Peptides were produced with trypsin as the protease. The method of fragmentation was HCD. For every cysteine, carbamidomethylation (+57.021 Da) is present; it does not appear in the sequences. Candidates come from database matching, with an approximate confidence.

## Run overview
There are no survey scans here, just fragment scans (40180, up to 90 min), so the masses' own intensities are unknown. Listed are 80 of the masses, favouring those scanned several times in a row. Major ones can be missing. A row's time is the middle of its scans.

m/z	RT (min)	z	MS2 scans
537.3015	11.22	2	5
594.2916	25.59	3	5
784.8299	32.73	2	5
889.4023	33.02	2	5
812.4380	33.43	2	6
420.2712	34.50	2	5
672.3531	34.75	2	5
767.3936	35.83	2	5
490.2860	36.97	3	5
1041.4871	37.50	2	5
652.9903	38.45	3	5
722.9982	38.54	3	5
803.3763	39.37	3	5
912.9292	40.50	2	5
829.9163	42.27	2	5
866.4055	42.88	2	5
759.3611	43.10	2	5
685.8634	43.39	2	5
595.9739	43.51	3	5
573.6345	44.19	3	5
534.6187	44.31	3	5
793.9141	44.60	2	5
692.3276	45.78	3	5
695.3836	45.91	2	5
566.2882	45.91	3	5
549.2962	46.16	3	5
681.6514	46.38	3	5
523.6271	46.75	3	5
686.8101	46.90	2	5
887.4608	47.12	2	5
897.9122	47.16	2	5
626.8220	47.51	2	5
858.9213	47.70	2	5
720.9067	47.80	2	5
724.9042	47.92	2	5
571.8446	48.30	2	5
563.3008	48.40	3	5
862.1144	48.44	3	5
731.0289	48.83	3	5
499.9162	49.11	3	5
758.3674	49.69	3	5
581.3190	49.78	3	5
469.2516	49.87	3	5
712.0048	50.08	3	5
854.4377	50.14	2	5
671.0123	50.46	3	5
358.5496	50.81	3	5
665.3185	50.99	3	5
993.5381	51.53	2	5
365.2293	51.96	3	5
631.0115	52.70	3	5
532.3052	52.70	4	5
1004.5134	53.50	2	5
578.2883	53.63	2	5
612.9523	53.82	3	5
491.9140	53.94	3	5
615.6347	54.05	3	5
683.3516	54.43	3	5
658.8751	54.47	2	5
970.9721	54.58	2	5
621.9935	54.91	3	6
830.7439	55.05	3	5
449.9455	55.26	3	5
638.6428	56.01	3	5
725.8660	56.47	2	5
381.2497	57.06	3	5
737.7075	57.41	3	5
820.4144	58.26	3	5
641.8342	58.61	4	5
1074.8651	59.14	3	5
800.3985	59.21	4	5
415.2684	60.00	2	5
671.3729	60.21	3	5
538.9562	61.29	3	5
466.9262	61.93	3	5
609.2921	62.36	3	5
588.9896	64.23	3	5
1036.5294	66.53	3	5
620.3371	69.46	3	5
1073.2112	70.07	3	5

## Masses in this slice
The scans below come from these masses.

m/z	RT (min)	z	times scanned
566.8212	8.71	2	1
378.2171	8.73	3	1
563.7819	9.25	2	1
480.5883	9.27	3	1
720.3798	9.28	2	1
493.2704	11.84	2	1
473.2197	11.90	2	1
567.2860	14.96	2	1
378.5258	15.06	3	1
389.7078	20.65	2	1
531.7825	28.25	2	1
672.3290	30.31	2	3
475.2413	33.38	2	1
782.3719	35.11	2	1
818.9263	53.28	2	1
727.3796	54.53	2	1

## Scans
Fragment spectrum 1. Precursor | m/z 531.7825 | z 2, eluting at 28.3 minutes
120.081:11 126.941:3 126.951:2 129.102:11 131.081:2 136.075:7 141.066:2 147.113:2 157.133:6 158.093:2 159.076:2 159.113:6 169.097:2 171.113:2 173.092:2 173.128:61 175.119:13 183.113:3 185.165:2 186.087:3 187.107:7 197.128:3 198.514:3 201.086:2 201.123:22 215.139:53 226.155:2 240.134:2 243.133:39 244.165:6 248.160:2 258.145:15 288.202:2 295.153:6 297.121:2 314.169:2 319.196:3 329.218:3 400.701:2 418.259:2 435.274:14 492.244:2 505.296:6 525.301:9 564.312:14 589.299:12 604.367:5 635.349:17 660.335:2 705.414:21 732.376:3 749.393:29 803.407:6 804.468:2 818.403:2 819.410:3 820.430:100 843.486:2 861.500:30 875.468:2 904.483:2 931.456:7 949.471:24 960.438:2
Match: LEANAEFIR
Estimated confidence: high
Fragment ions: 120.081 is imm F, 158.093 is y1-NH3, 173.092 is internal EA-CO, 175.119 is y1, 186.087 is internal AN, 201.086 is internal EA, 215.139 is a2, 243.133 is b2, 288.202 is y2, 314.169 is b3, 435.274 is y3, 564.312 is y4, 635.349 is y5, 749.393 is y6, 803.407 is y7-NH3, 820.430 is y7, 931.456 is y8-H2O, 949.471 is y8

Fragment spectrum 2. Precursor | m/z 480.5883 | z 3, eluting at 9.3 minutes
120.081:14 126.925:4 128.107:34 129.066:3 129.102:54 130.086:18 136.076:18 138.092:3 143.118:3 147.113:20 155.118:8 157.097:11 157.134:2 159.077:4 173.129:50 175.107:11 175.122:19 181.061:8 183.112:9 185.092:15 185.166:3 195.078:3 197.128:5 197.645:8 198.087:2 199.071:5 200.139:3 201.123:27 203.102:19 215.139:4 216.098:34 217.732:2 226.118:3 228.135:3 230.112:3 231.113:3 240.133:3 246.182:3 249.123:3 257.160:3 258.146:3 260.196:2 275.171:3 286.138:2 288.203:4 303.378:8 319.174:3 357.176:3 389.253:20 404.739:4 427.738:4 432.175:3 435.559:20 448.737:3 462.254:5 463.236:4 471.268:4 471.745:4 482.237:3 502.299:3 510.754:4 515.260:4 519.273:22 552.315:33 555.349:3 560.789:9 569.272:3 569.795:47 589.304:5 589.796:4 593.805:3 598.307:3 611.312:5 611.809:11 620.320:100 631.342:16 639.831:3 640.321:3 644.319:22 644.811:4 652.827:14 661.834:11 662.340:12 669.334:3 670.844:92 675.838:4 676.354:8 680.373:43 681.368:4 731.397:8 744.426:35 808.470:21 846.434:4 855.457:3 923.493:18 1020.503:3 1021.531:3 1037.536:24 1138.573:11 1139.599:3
Match: VTTTNDKQYTLR
Estimated confidence: high
Fragment ions: 136.076 is imm Y, 173.129 is a2, 175.107 is internal TT-CO, 175.122 is y1, 183.112 is b2-H2O, 185.092 is internal TT-H2O, 197.128 is internal TL-H2O, 198.087 is internal TN-H2O, 201.123 is b2, 203.102 is internal TT, 215.139 is internal TL, 216.098 is internal TN, 257.160 is internal KQ, 288.203 is y2, 389.253 is y3, 404.739 is y6 2+, 432.175 is internal TTND, 462.254 is y7 2+, 510.754 is y8-NH3 2+, 519.273 is y8 2+, 552.315 is y4, 560.789 is y9-H2O 2+, 569.795 is y9 2+, 611.312 is y10-H2O 2+, 611.809 is y10-NH3 2+, 620.320 is y10 2+, 661.834 is y11-H2O 2+, 662.340 is y11-NH3 2+, 670.844 is y11 2+, 680.373 is y5, 808.470 is y6, 923.493 is y7, 1020.503 is y8-NH3, 1037.536 is y8, 1138.573 is y9

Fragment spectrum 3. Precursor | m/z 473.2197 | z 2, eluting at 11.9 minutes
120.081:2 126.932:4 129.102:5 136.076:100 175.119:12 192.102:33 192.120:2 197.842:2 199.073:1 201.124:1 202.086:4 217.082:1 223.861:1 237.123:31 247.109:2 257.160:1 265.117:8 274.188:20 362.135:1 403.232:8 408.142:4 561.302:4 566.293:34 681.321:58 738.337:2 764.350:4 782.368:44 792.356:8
Match: YTDYEVR
Estimated confidence: high
Fragment ions: 136.076 is imm Y, 175.119 is y1, 199.073 is internal TD-H2O, 217.082 is internal TD, 237.123 is a2, 247.109 is b2-H2O, 257.160 is y2-NH3, 265.117 is b2, 274.188 is y2, 362.135 is b3-H2O, 403.232 is y3, 408.142 is internal DYE, 566.293 is y4, 681.321 is y5, 782.368 is y6

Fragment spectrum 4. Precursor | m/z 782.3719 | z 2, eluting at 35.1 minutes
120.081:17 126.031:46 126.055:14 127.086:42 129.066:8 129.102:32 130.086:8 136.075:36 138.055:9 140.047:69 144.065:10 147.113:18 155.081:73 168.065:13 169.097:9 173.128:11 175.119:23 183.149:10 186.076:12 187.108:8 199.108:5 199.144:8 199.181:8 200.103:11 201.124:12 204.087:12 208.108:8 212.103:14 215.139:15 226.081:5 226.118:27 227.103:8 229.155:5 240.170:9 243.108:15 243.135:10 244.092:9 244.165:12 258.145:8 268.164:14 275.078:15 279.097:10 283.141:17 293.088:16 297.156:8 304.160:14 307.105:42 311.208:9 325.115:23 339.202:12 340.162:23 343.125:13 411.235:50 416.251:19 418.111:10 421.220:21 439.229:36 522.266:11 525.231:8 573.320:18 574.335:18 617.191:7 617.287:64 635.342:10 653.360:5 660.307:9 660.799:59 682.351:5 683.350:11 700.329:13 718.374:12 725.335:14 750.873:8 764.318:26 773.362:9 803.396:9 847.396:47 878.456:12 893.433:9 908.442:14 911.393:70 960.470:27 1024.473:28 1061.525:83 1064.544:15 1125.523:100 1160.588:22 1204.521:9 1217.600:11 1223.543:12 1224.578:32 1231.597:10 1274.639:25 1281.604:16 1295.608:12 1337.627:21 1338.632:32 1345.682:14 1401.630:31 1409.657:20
Match: GPAGGVTIFM(ox)PSEER
Estimated confidence: fairly high
Fragment ions: 120.081 is imm F, 127.086 is a2, 155.081 is b2, 175.119 is y1, 208.108 is b3-H2O, 226.118 is b3, 258.145 is internal GVT, 283.141 is b4, 304.160 is y2, 340.162 is b5, 411.235 is a6, 421.220 is b6-H2O, 439.229 is b6, 522.266 is b7-H2O, 617.287 is y5, 653.360 is b8, 700.329 is y6-CH4SO, 764.318 is y6, 847.396 is y7-CH4SO, 911.393 is y7, 960.470 is y8-CH4SO, 1024.473 is y8, 1061.525 is y9-CH4SO, 1125.523 is y9, 1160.588 is y10-CH4SO, 1274.639 is y12-CH4SO, 1281.604 is y11, 1338.632 is y12

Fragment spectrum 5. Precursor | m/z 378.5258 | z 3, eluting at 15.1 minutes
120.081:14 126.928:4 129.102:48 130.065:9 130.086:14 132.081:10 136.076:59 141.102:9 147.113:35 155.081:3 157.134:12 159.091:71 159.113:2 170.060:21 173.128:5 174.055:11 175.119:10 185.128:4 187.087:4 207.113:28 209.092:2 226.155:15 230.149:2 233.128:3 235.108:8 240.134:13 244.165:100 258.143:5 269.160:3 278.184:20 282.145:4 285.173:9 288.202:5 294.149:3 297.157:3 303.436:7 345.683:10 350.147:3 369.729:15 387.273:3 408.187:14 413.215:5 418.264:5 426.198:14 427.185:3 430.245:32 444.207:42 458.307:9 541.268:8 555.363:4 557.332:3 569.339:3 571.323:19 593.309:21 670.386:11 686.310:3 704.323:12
Match: KEEGPYWPK
Estimated confidence: high
Fragment ions: 129.102 is y1-H2O, 130.086 is y1-NH3, 136.076 is imm Y, 147.113 is y1, 155.081 is internal GP, 159.091 is imm W, 207.113 is y3-NH3 2+, 226.155 is y2-H2O, 230.149 is a2, 240.134 is b2-H2O, 244.165 is y2, 258.143 is b2, 297.157 is y4 2+, 345.683 is y5 2+, 350.147 is internal YW, 413.215 is y3-NH3, 426.198 is b4-H2O, 427.185 is b4-NH3, 430.245 is y3, 444.207 is b4, 593.309 is y4, 686.310 is b6-H2O, 704.323 is b6

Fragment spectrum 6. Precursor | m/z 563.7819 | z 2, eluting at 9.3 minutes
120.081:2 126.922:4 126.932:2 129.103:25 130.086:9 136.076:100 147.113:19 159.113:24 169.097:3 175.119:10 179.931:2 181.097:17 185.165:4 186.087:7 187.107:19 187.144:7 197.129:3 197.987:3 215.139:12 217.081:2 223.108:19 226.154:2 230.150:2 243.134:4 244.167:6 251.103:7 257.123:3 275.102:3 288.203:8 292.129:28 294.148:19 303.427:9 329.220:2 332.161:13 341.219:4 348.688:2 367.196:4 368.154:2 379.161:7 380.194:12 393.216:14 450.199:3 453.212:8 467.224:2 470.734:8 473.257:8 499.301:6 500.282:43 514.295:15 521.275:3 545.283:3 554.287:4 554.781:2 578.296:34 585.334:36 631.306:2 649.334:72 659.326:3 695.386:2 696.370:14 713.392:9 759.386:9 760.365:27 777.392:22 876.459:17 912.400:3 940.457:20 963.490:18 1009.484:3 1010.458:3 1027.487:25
Match: VSYQAGQVM(ox)K
Estimated confidence: high
Fragment ions: 129.103 is y1-H2O, 130.086 is y1-NH3, 136.076 is imm Y, 147.113 is y1, 159.113 is a2, 169.097 is b2-H2O, 186.087 is internal GQ, 187.107 is b2, 223.108 is internal SY-CO, 230.150 is y2-CH4SO, 251.103 is internal SY, 257.123 is internal QAG, 292.129 is internal YQ, 294.148 is y2, 329.220 is y3-CH4SO, 332.161 is b3-H2O, 379.161 is internal SYQ, 393.216 is y3, 450.199 is internal SYQA, 470.734 is y8 2+, 514.295 is y5-CH4SO, 521.275 is y4, 554.781 is prec-H2O 2+, 578.296 is y5, 585.334 is y6-CH4SO, 649.334 is y6, 713.392 is y7-CH4SO, 760.365 is y7-NH3, 777.392 is y7, 876.459 is y8-CH4SO, 940.457 is y8, 963.490 is y9-CH4SO, 1009.484 is y9-H2O, 1010.458 is y9-NH3, 1027.487 is y9

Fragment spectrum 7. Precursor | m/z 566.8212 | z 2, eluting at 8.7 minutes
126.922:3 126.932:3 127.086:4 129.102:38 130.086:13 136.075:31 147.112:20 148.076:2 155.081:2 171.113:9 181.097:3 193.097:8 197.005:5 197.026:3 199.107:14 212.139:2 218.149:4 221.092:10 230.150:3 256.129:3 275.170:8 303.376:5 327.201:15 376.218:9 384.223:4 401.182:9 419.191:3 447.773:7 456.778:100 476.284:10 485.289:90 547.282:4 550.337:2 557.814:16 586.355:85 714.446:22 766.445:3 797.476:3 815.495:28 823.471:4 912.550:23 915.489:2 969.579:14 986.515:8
Match: YGPTKPLTGAK
Estimated confidence: high
Fragment ions: 127.086 is internal GP-CO, 129.102 is y1-H2O, 130.086 is y1-NH3, 136.075 is imm Y, 147.112 is y1, 155.081 is internal GP, 171.113 is internal PT-CO, 181.097 is internal PT-H2O, 193.097 is a2, 199.107 is internal PT, 212.139 is internal TK-H2O, 218.149 is y2, 221.092 is b2, 230.150 is internal TK, 256.129 is internal GPT, 275.170 is y3, 327.201 is internal PTK, 376.218 is y4, 384.223 is internal GPTK, 401.182 is b4-H2O, 419.191 is b4, 447.773 is y9-H2O 2+, 456.778 is y9 2+, 476.284 is y10-H2O 2+, 485.289 is y10 2+, 547.282 is b5, 557.814 is prec-H2O 2+, 586.355 is y6, 714.446 is y7, 815.495 is y8, 912.550 is y9, 915.489 is b9, 969.579 is y10

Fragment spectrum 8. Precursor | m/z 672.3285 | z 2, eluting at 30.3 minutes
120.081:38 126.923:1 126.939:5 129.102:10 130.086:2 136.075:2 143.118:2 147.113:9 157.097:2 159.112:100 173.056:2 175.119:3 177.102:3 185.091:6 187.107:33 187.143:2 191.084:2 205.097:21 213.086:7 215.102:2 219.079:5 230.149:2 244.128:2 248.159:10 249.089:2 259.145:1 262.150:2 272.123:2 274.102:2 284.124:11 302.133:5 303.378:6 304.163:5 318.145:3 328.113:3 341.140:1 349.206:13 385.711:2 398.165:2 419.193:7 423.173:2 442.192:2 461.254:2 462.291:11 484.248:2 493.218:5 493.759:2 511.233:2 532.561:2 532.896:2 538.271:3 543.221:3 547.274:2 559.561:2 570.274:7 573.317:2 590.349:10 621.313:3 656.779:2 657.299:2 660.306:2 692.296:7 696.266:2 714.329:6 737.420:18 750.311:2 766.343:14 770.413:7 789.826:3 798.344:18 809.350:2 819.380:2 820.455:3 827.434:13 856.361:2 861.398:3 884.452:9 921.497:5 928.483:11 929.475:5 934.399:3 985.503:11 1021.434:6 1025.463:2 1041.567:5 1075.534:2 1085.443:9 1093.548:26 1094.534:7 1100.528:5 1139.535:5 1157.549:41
Match: SVGDTM(ox)FQLTTK
Estimated confidence: high
Fragment ions: 120.081 is imm F, 129.102 is y1-H2O, 130.086 is y1-NH3, 147.113 is y1, 157.097 is internal VG, 159.112 is a2, 173.056 is internal GD, 187.107 is b2, 230.149 is y2-H2O, 244.128 is b3, 248.159 is y2, 249.089 is internal TM(ox), 272.123 is internal VGD, 274.102 is internal GDT, 349.206 is y3, 442.192 is b5-H2O, 462.291 is y4, 484.248 is y8-H2O 2+, 570.274 is y10-H2O 2+, 573.317 is y5-NH3, 590.349 is y5, 737.420 is y6, 820.455 is y7-CH4SO, 884.452 is y7, 921.497 is y8-CH4SO, 985.503 is y8, 1093.548 is y10-CH4SO, 1100.528 is y9, 1139.535 is y10-H2O, 1157.549 is y10

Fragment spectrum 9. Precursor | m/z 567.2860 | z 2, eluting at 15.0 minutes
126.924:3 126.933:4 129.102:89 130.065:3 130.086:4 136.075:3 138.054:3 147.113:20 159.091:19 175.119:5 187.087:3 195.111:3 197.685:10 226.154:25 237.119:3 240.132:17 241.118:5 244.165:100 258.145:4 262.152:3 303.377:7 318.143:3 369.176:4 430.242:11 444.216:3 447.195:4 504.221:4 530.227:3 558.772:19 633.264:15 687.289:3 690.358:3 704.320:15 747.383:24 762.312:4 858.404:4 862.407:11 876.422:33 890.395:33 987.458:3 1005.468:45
Same neutral mass as scan 5, at another charge and at about the same time. Shared peaks include that scan's b2, b4, b6, y1, y2 and y3.
Match: KEEGPYWPK
Estimated confidence: high
Fragment ions: 129.102 is y1-H2O, 130.086 is y1-NH3, 136.075 is imm Y, 147.113 is y1, 159.091 is imm W, 226.154 is y2-H2O, 240.132 is b2-H2O, 241.118 is b2-NH3, 244.165 is y2, 258.145 is b2, 318.143 is internal GPY, 369.176 is b3-H2O, 430.242 is y3, 444.216 is b4, 504.221 is internal GPYW, 558.772 is prec-NH3 2+, 687.289 is b6-NH3, 690.358 is y5, 704.320 is b6, 747.383 is y6, 858.404 is y7-H2O, 862.407 is a7, 876.422 is y7, 890.395 is b7, 987.458 is b8, 1005.468 is y8

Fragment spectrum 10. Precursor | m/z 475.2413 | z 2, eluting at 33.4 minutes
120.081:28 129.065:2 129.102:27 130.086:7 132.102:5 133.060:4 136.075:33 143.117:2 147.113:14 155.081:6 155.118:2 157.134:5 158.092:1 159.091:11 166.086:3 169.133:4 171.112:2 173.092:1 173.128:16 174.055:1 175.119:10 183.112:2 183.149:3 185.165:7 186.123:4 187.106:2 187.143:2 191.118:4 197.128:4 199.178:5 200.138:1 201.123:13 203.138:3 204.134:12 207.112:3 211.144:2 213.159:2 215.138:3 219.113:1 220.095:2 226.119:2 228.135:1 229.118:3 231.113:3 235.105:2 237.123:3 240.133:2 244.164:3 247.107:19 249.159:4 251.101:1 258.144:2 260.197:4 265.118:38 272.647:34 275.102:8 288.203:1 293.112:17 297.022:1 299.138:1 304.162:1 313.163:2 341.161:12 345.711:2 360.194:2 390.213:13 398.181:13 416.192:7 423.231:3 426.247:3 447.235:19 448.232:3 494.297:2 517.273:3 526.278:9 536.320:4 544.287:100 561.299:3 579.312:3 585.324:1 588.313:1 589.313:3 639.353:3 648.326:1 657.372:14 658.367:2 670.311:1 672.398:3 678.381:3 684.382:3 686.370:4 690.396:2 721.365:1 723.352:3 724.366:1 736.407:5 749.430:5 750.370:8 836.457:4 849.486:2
Match: EYLPGWGK
Estimated confidence: high
Fragment ions: 129.102 is y1-H2O, 130.086 is y1-NH3, 136.075 is imm Y, 147.113 is y1, 155.081 is internal PG, 159.091 is imm W, 183.149 is internal LP-CO, 186.123 is y2-H2O, 187.106 is y2-NH3, 204.134 is y2, 211.144 is internal LP, 265.118 is a2, 272.647 is y5 2+, 275.102 is b2-H2O, 293.112 is b2, 341.161 is internal PGW, 390.213 is y3, 398.181 is internal PGWG, 447.235 is y4, 544.287 is y5, 657.372 is y6

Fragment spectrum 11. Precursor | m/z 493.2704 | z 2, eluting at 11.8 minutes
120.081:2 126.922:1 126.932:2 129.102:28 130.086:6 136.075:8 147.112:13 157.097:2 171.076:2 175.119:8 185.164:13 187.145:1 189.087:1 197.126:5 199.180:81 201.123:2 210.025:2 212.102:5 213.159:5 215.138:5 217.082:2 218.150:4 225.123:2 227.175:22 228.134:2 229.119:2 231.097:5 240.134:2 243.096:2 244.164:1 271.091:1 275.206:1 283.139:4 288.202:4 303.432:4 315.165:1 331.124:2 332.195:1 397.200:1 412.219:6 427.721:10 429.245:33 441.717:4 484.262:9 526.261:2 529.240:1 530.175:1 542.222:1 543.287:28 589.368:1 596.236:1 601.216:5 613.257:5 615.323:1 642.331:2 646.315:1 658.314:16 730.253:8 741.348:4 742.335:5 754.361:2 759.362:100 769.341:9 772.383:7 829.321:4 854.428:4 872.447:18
Match: LLTDNPNAK
Estimated confidence: high
Fragment ions: 129.102 is y1-H2O, 130.086 is y1-NH3, 147.112 is y1, 187.145 is internal LT-CO, 189.087 is internal TD-CO, 199.180 is a2, 201.123 is y2-NH3, 212.102 is internal NP, 215.138 is internal LT, 217.082 is internal TD, 218.150 is y2, 227.175 is b2, 283.139 is internal PNA, 315.165 is y3-NH3, 331.124 is internal TDN, 332.195 is y3, 412.219 is y4-NH3, 427.721 is y8-H2O 2+, 429.245 is y4, 484.262 is prec-H2O 2+, 526.261 is y5-NH3, 543.287 is y5, 658.314 is y6, 741.348 is y7-H2O, 742.335 is y7-NH3, 759.362 is y7, 854.428 is y8-H2O, 872.447 is y8

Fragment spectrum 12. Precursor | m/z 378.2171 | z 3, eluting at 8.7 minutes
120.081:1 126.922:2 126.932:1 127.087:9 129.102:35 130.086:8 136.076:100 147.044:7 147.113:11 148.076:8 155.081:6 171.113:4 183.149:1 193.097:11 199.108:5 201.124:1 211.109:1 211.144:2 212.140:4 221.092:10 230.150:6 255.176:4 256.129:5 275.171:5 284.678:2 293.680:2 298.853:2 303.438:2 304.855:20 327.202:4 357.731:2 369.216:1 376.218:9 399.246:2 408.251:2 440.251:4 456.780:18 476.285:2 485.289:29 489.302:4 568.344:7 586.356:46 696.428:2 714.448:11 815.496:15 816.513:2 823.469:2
The same neutral mass as scan 7, in a different charge state and at about the same time. Recurring here: scan 7's y1, y3, y4, y6, y7, y8, y9 2+ and y10 2+.
Match: YGPTKPLTGAK
Estimated confidence: high
Fragment ions: 127.087 is internal GP-CO, 129.102 is y1-H2O, 130.086 is y1-NH3, 136.076 is imm Y, 147.113 is y1, 155.081 is internal GP, 171.113 is internal PT-CO, 183.149 is internal PL-CO, 193.097 is a2, 199.108 is internal PT, 201.124 is y2-NH3, 211.144 is internal PL, 212.140 is internal TK-H2O, 221.092 is b2, 230.150 is internal TK, 256.129 is internal GPT, 275.171 is y3, 284.678 is y6-H2O 2+, 293.680 is y6 2+, 304.855 is y9 3+, 327.202 is internal PTK, 357.731 is y7 2+, 376.218 is y4, 399.246 is y8-H2O 2+, 408.251 is y8 2+, 440.251 is internal PLTGA, 456.780 is y9 2+, 476.285 is y10-H2O 2+, 485.289 is y10 2+, 489.302 is y5, 568.344 is y6-H2O, 586.356 is y6, 714.448 is y7, 815.496 is y8

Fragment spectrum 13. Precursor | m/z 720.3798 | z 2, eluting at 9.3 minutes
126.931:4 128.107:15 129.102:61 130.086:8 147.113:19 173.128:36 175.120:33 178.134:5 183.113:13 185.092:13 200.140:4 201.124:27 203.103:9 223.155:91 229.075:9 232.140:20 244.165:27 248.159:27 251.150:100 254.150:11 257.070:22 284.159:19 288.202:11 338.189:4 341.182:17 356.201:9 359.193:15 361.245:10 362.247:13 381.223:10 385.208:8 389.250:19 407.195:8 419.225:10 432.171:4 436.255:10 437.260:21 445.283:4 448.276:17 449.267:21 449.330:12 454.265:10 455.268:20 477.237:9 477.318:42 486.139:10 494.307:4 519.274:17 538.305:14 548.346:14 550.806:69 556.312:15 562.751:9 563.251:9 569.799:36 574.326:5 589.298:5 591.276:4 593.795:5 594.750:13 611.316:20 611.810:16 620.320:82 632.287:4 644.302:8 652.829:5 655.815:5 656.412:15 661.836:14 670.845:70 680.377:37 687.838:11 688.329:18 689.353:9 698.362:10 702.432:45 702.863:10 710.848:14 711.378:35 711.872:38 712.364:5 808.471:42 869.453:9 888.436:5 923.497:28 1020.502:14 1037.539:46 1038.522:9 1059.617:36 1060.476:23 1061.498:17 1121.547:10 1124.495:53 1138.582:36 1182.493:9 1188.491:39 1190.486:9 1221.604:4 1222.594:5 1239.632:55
The same neutral mass as scan 2, at another charge and at about the same time. Shared peaks include scan 2's y6, y7, y8, y8 2+, y9, y9 2+, y10 2+ and y11 2+.
Match: VTTTNDKQYTLR
Estimated confidence: high
Fragment ions: 173.128 is a2, 175.120 is y1, 183.113 is b2-H2O, 201.124 is b2, 284.159 is b3-H2O, 288.202 is y2, 385.208 is b4-H2O, 389.250 is y3, 432.171 is internal TTND, 519.274 is y8 2+, 569.799 is y9 2+, 611.316 is y10-H2O 2+, 611.810 is y10-NH3 2+, 620.320 is y10 2+, 632.287 is b6, 661.836 is y11-H2O 2+, 670.845 is y11 2+, 680.377 is y5, 711.378 is prec-H2O 2+, 711.872 is prec-NH3 2+, 808.471 is y6, 888.436 is b8, 923.497 is y7, 1020.502 is y8-NH3, 1037.539 is y8, 1121.547 is y9-NH3, 1138.582 is y9, 1221.604 is y10-H2O, 1222.594 is y10-NH3, 1239.632 is y10

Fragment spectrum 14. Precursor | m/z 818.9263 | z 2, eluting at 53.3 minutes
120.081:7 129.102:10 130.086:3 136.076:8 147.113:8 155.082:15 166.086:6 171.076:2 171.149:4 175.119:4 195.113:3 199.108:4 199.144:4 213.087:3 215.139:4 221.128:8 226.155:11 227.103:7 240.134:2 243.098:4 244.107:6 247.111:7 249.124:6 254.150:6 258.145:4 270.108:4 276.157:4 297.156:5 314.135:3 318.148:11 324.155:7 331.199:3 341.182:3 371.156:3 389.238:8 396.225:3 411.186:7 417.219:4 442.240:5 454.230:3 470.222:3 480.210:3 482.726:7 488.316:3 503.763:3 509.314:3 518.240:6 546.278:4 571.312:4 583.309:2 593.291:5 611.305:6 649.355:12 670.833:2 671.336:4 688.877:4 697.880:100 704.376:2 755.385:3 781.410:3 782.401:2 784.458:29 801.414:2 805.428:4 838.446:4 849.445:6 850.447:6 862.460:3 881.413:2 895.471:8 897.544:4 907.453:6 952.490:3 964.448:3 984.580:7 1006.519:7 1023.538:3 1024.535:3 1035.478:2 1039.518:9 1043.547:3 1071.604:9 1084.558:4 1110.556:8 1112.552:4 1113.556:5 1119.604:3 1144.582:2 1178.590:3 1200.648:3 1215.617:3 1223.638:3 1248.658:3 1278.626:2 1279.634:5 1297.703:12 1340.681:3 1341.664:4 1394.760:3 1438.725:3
Match: (ac)-AEPPESSLPAQVLEK
Estimated confidence: high
Fragment ions: 129.102 is y1-H2O, 130.086 is y1-NH3, 147.113 is y1, 243.098 is b2, 258.145 is y2-H2O, 276.157 is y2, 297.156 is internal PAQ, 314.135 is internal PES, 324.155 is internal EPP, 389.238 is y3, 396.225 is internal PAQV, 411.186 is internal PPES, 611.305 is internal PPESSL, 649.355 is y12 2+, 688.877 is y13-H2O 2+, 697.880 is y13 2+, 784.458 is y7, 897.544 is y8, 984.580 is y9, 1071.604 is y10, 1200.648 is y11, 1297.703 is y12, 1394.760 is y13

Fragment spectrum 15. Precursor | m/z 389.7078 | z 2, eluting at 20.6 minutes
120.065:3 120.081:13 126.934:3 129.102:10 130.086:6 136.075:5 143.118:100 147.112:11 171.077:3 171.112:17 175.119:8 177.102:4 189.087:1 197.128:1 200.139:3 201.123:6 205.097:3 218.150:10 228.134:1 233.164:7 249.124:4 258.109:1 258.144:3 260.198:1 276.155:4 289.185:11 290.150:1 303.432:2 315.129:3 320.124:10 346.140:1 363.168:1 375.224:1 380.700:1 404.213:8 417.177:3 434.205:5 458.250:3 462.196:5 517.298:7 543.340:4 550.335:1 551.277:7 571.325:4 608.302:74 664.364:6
Match: GLGFDAAK
Estimated confidence: high
Fragment ions: 120.081 is imm F, 129.102 is y1-H2O, 130.086 is y1-NH3, 143.118 is a2, 147.112 is y1, 171.112 is b2, 177.102 is internal GF-CO, 200.139 is a3, 201.123 is y2-NH3, 205.097 is internal GF, 218.150 is y2, 228.134 is b3, 258.109 is internal DAA, 289.185 is y3, 320.124 is internal GFD, 380.700 is prec-H2O 2+, 404.213 is y4, 551.277 is y5, 608.302 is y6

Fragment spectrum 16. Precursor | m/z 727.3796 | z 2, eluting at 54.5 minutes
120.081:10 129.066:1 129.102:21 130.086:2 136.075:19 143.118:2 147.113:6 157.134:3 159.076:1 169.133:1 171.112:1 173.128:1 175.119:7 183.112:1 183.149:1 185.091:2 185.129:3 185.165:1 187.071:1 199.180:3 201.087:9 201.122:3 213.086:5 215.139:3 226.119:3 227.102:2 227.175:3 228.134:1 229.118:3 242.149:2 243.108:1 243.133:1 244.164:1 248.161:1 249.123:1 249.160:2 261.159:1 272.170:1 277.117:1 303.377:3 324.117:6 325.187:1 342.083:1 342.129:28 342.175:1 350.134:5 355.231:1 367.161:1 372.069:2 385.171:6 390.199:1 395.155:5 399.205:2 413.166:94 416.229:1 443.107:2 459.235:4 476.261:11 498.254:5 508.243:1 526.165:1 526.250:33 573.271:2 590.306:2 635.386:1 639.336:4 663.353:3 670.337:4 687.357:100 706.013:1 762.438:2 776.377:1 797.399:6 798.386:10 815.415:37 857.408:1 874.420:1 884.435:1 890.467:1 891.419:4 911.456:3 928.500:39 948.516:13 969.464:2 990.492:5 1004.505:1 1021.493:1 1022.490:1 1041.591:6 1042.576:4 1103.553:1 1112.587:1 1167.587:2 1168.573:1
Match: (pyro)-QTEALLQPNPGFR
Estimated confidence: fairly high
Fragment ions: 120.081 is imm F, 157.134 is internal AL-CO, 175.119 is y1, 185.091 is a2, 185.129 is internal AL, 199.180 is internal LL-CO, 201.087 is internal EA, 213.086 is b2, 226.119 is internal QP, 227.175 is internal LL, 242.149 is internal LQ, 324.117 is b3-H2O, 342.129 is b3, 355.231 is internal LLQ, 385.171 is a4, 395.155 is b4-H2O, 413.166 is b4, 459.235 is y4-NH3, 476.261 is y4, 498.254 is a5, 508.243 is b5-H2O, 526.250 is b5, 590.306 is y5, 639.336 is b6, 687.357 is y6, 798.386 is y7-NH3, 815.415 is y7, 928.500 is y8, 1041.591 is y9

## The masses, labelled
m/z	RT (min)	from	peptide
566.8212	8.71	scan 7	YGPTKPLTGAK
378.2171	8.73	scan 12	YGPTKPLTGAK
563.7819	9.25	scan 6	VSYQAGQVM(ox)K
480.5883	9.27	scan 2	VTTTNDKQYTLR
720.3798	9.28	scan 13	VTTTNDKQYTLR
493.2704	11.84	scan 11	LLTDNPNAK
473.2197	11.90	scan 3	YTDYEVR
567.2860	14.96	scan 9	KEEGPYWPK
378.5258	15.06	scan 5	KEEGPYWPK
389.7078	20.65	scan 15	GLGFDAAK
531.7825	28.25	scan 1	LEANAEFIR
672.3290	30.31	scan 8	SVGDTM(ox)FQLTTK
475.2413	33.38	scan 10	EYLPGWGK
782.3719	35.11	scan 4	GPAGGVTIFM(ox)PSEER
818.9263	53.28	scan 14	(ac)-AEPPESSLPAQVLEK
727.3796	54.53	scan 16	(pyro)-QTEALLQPNPGFR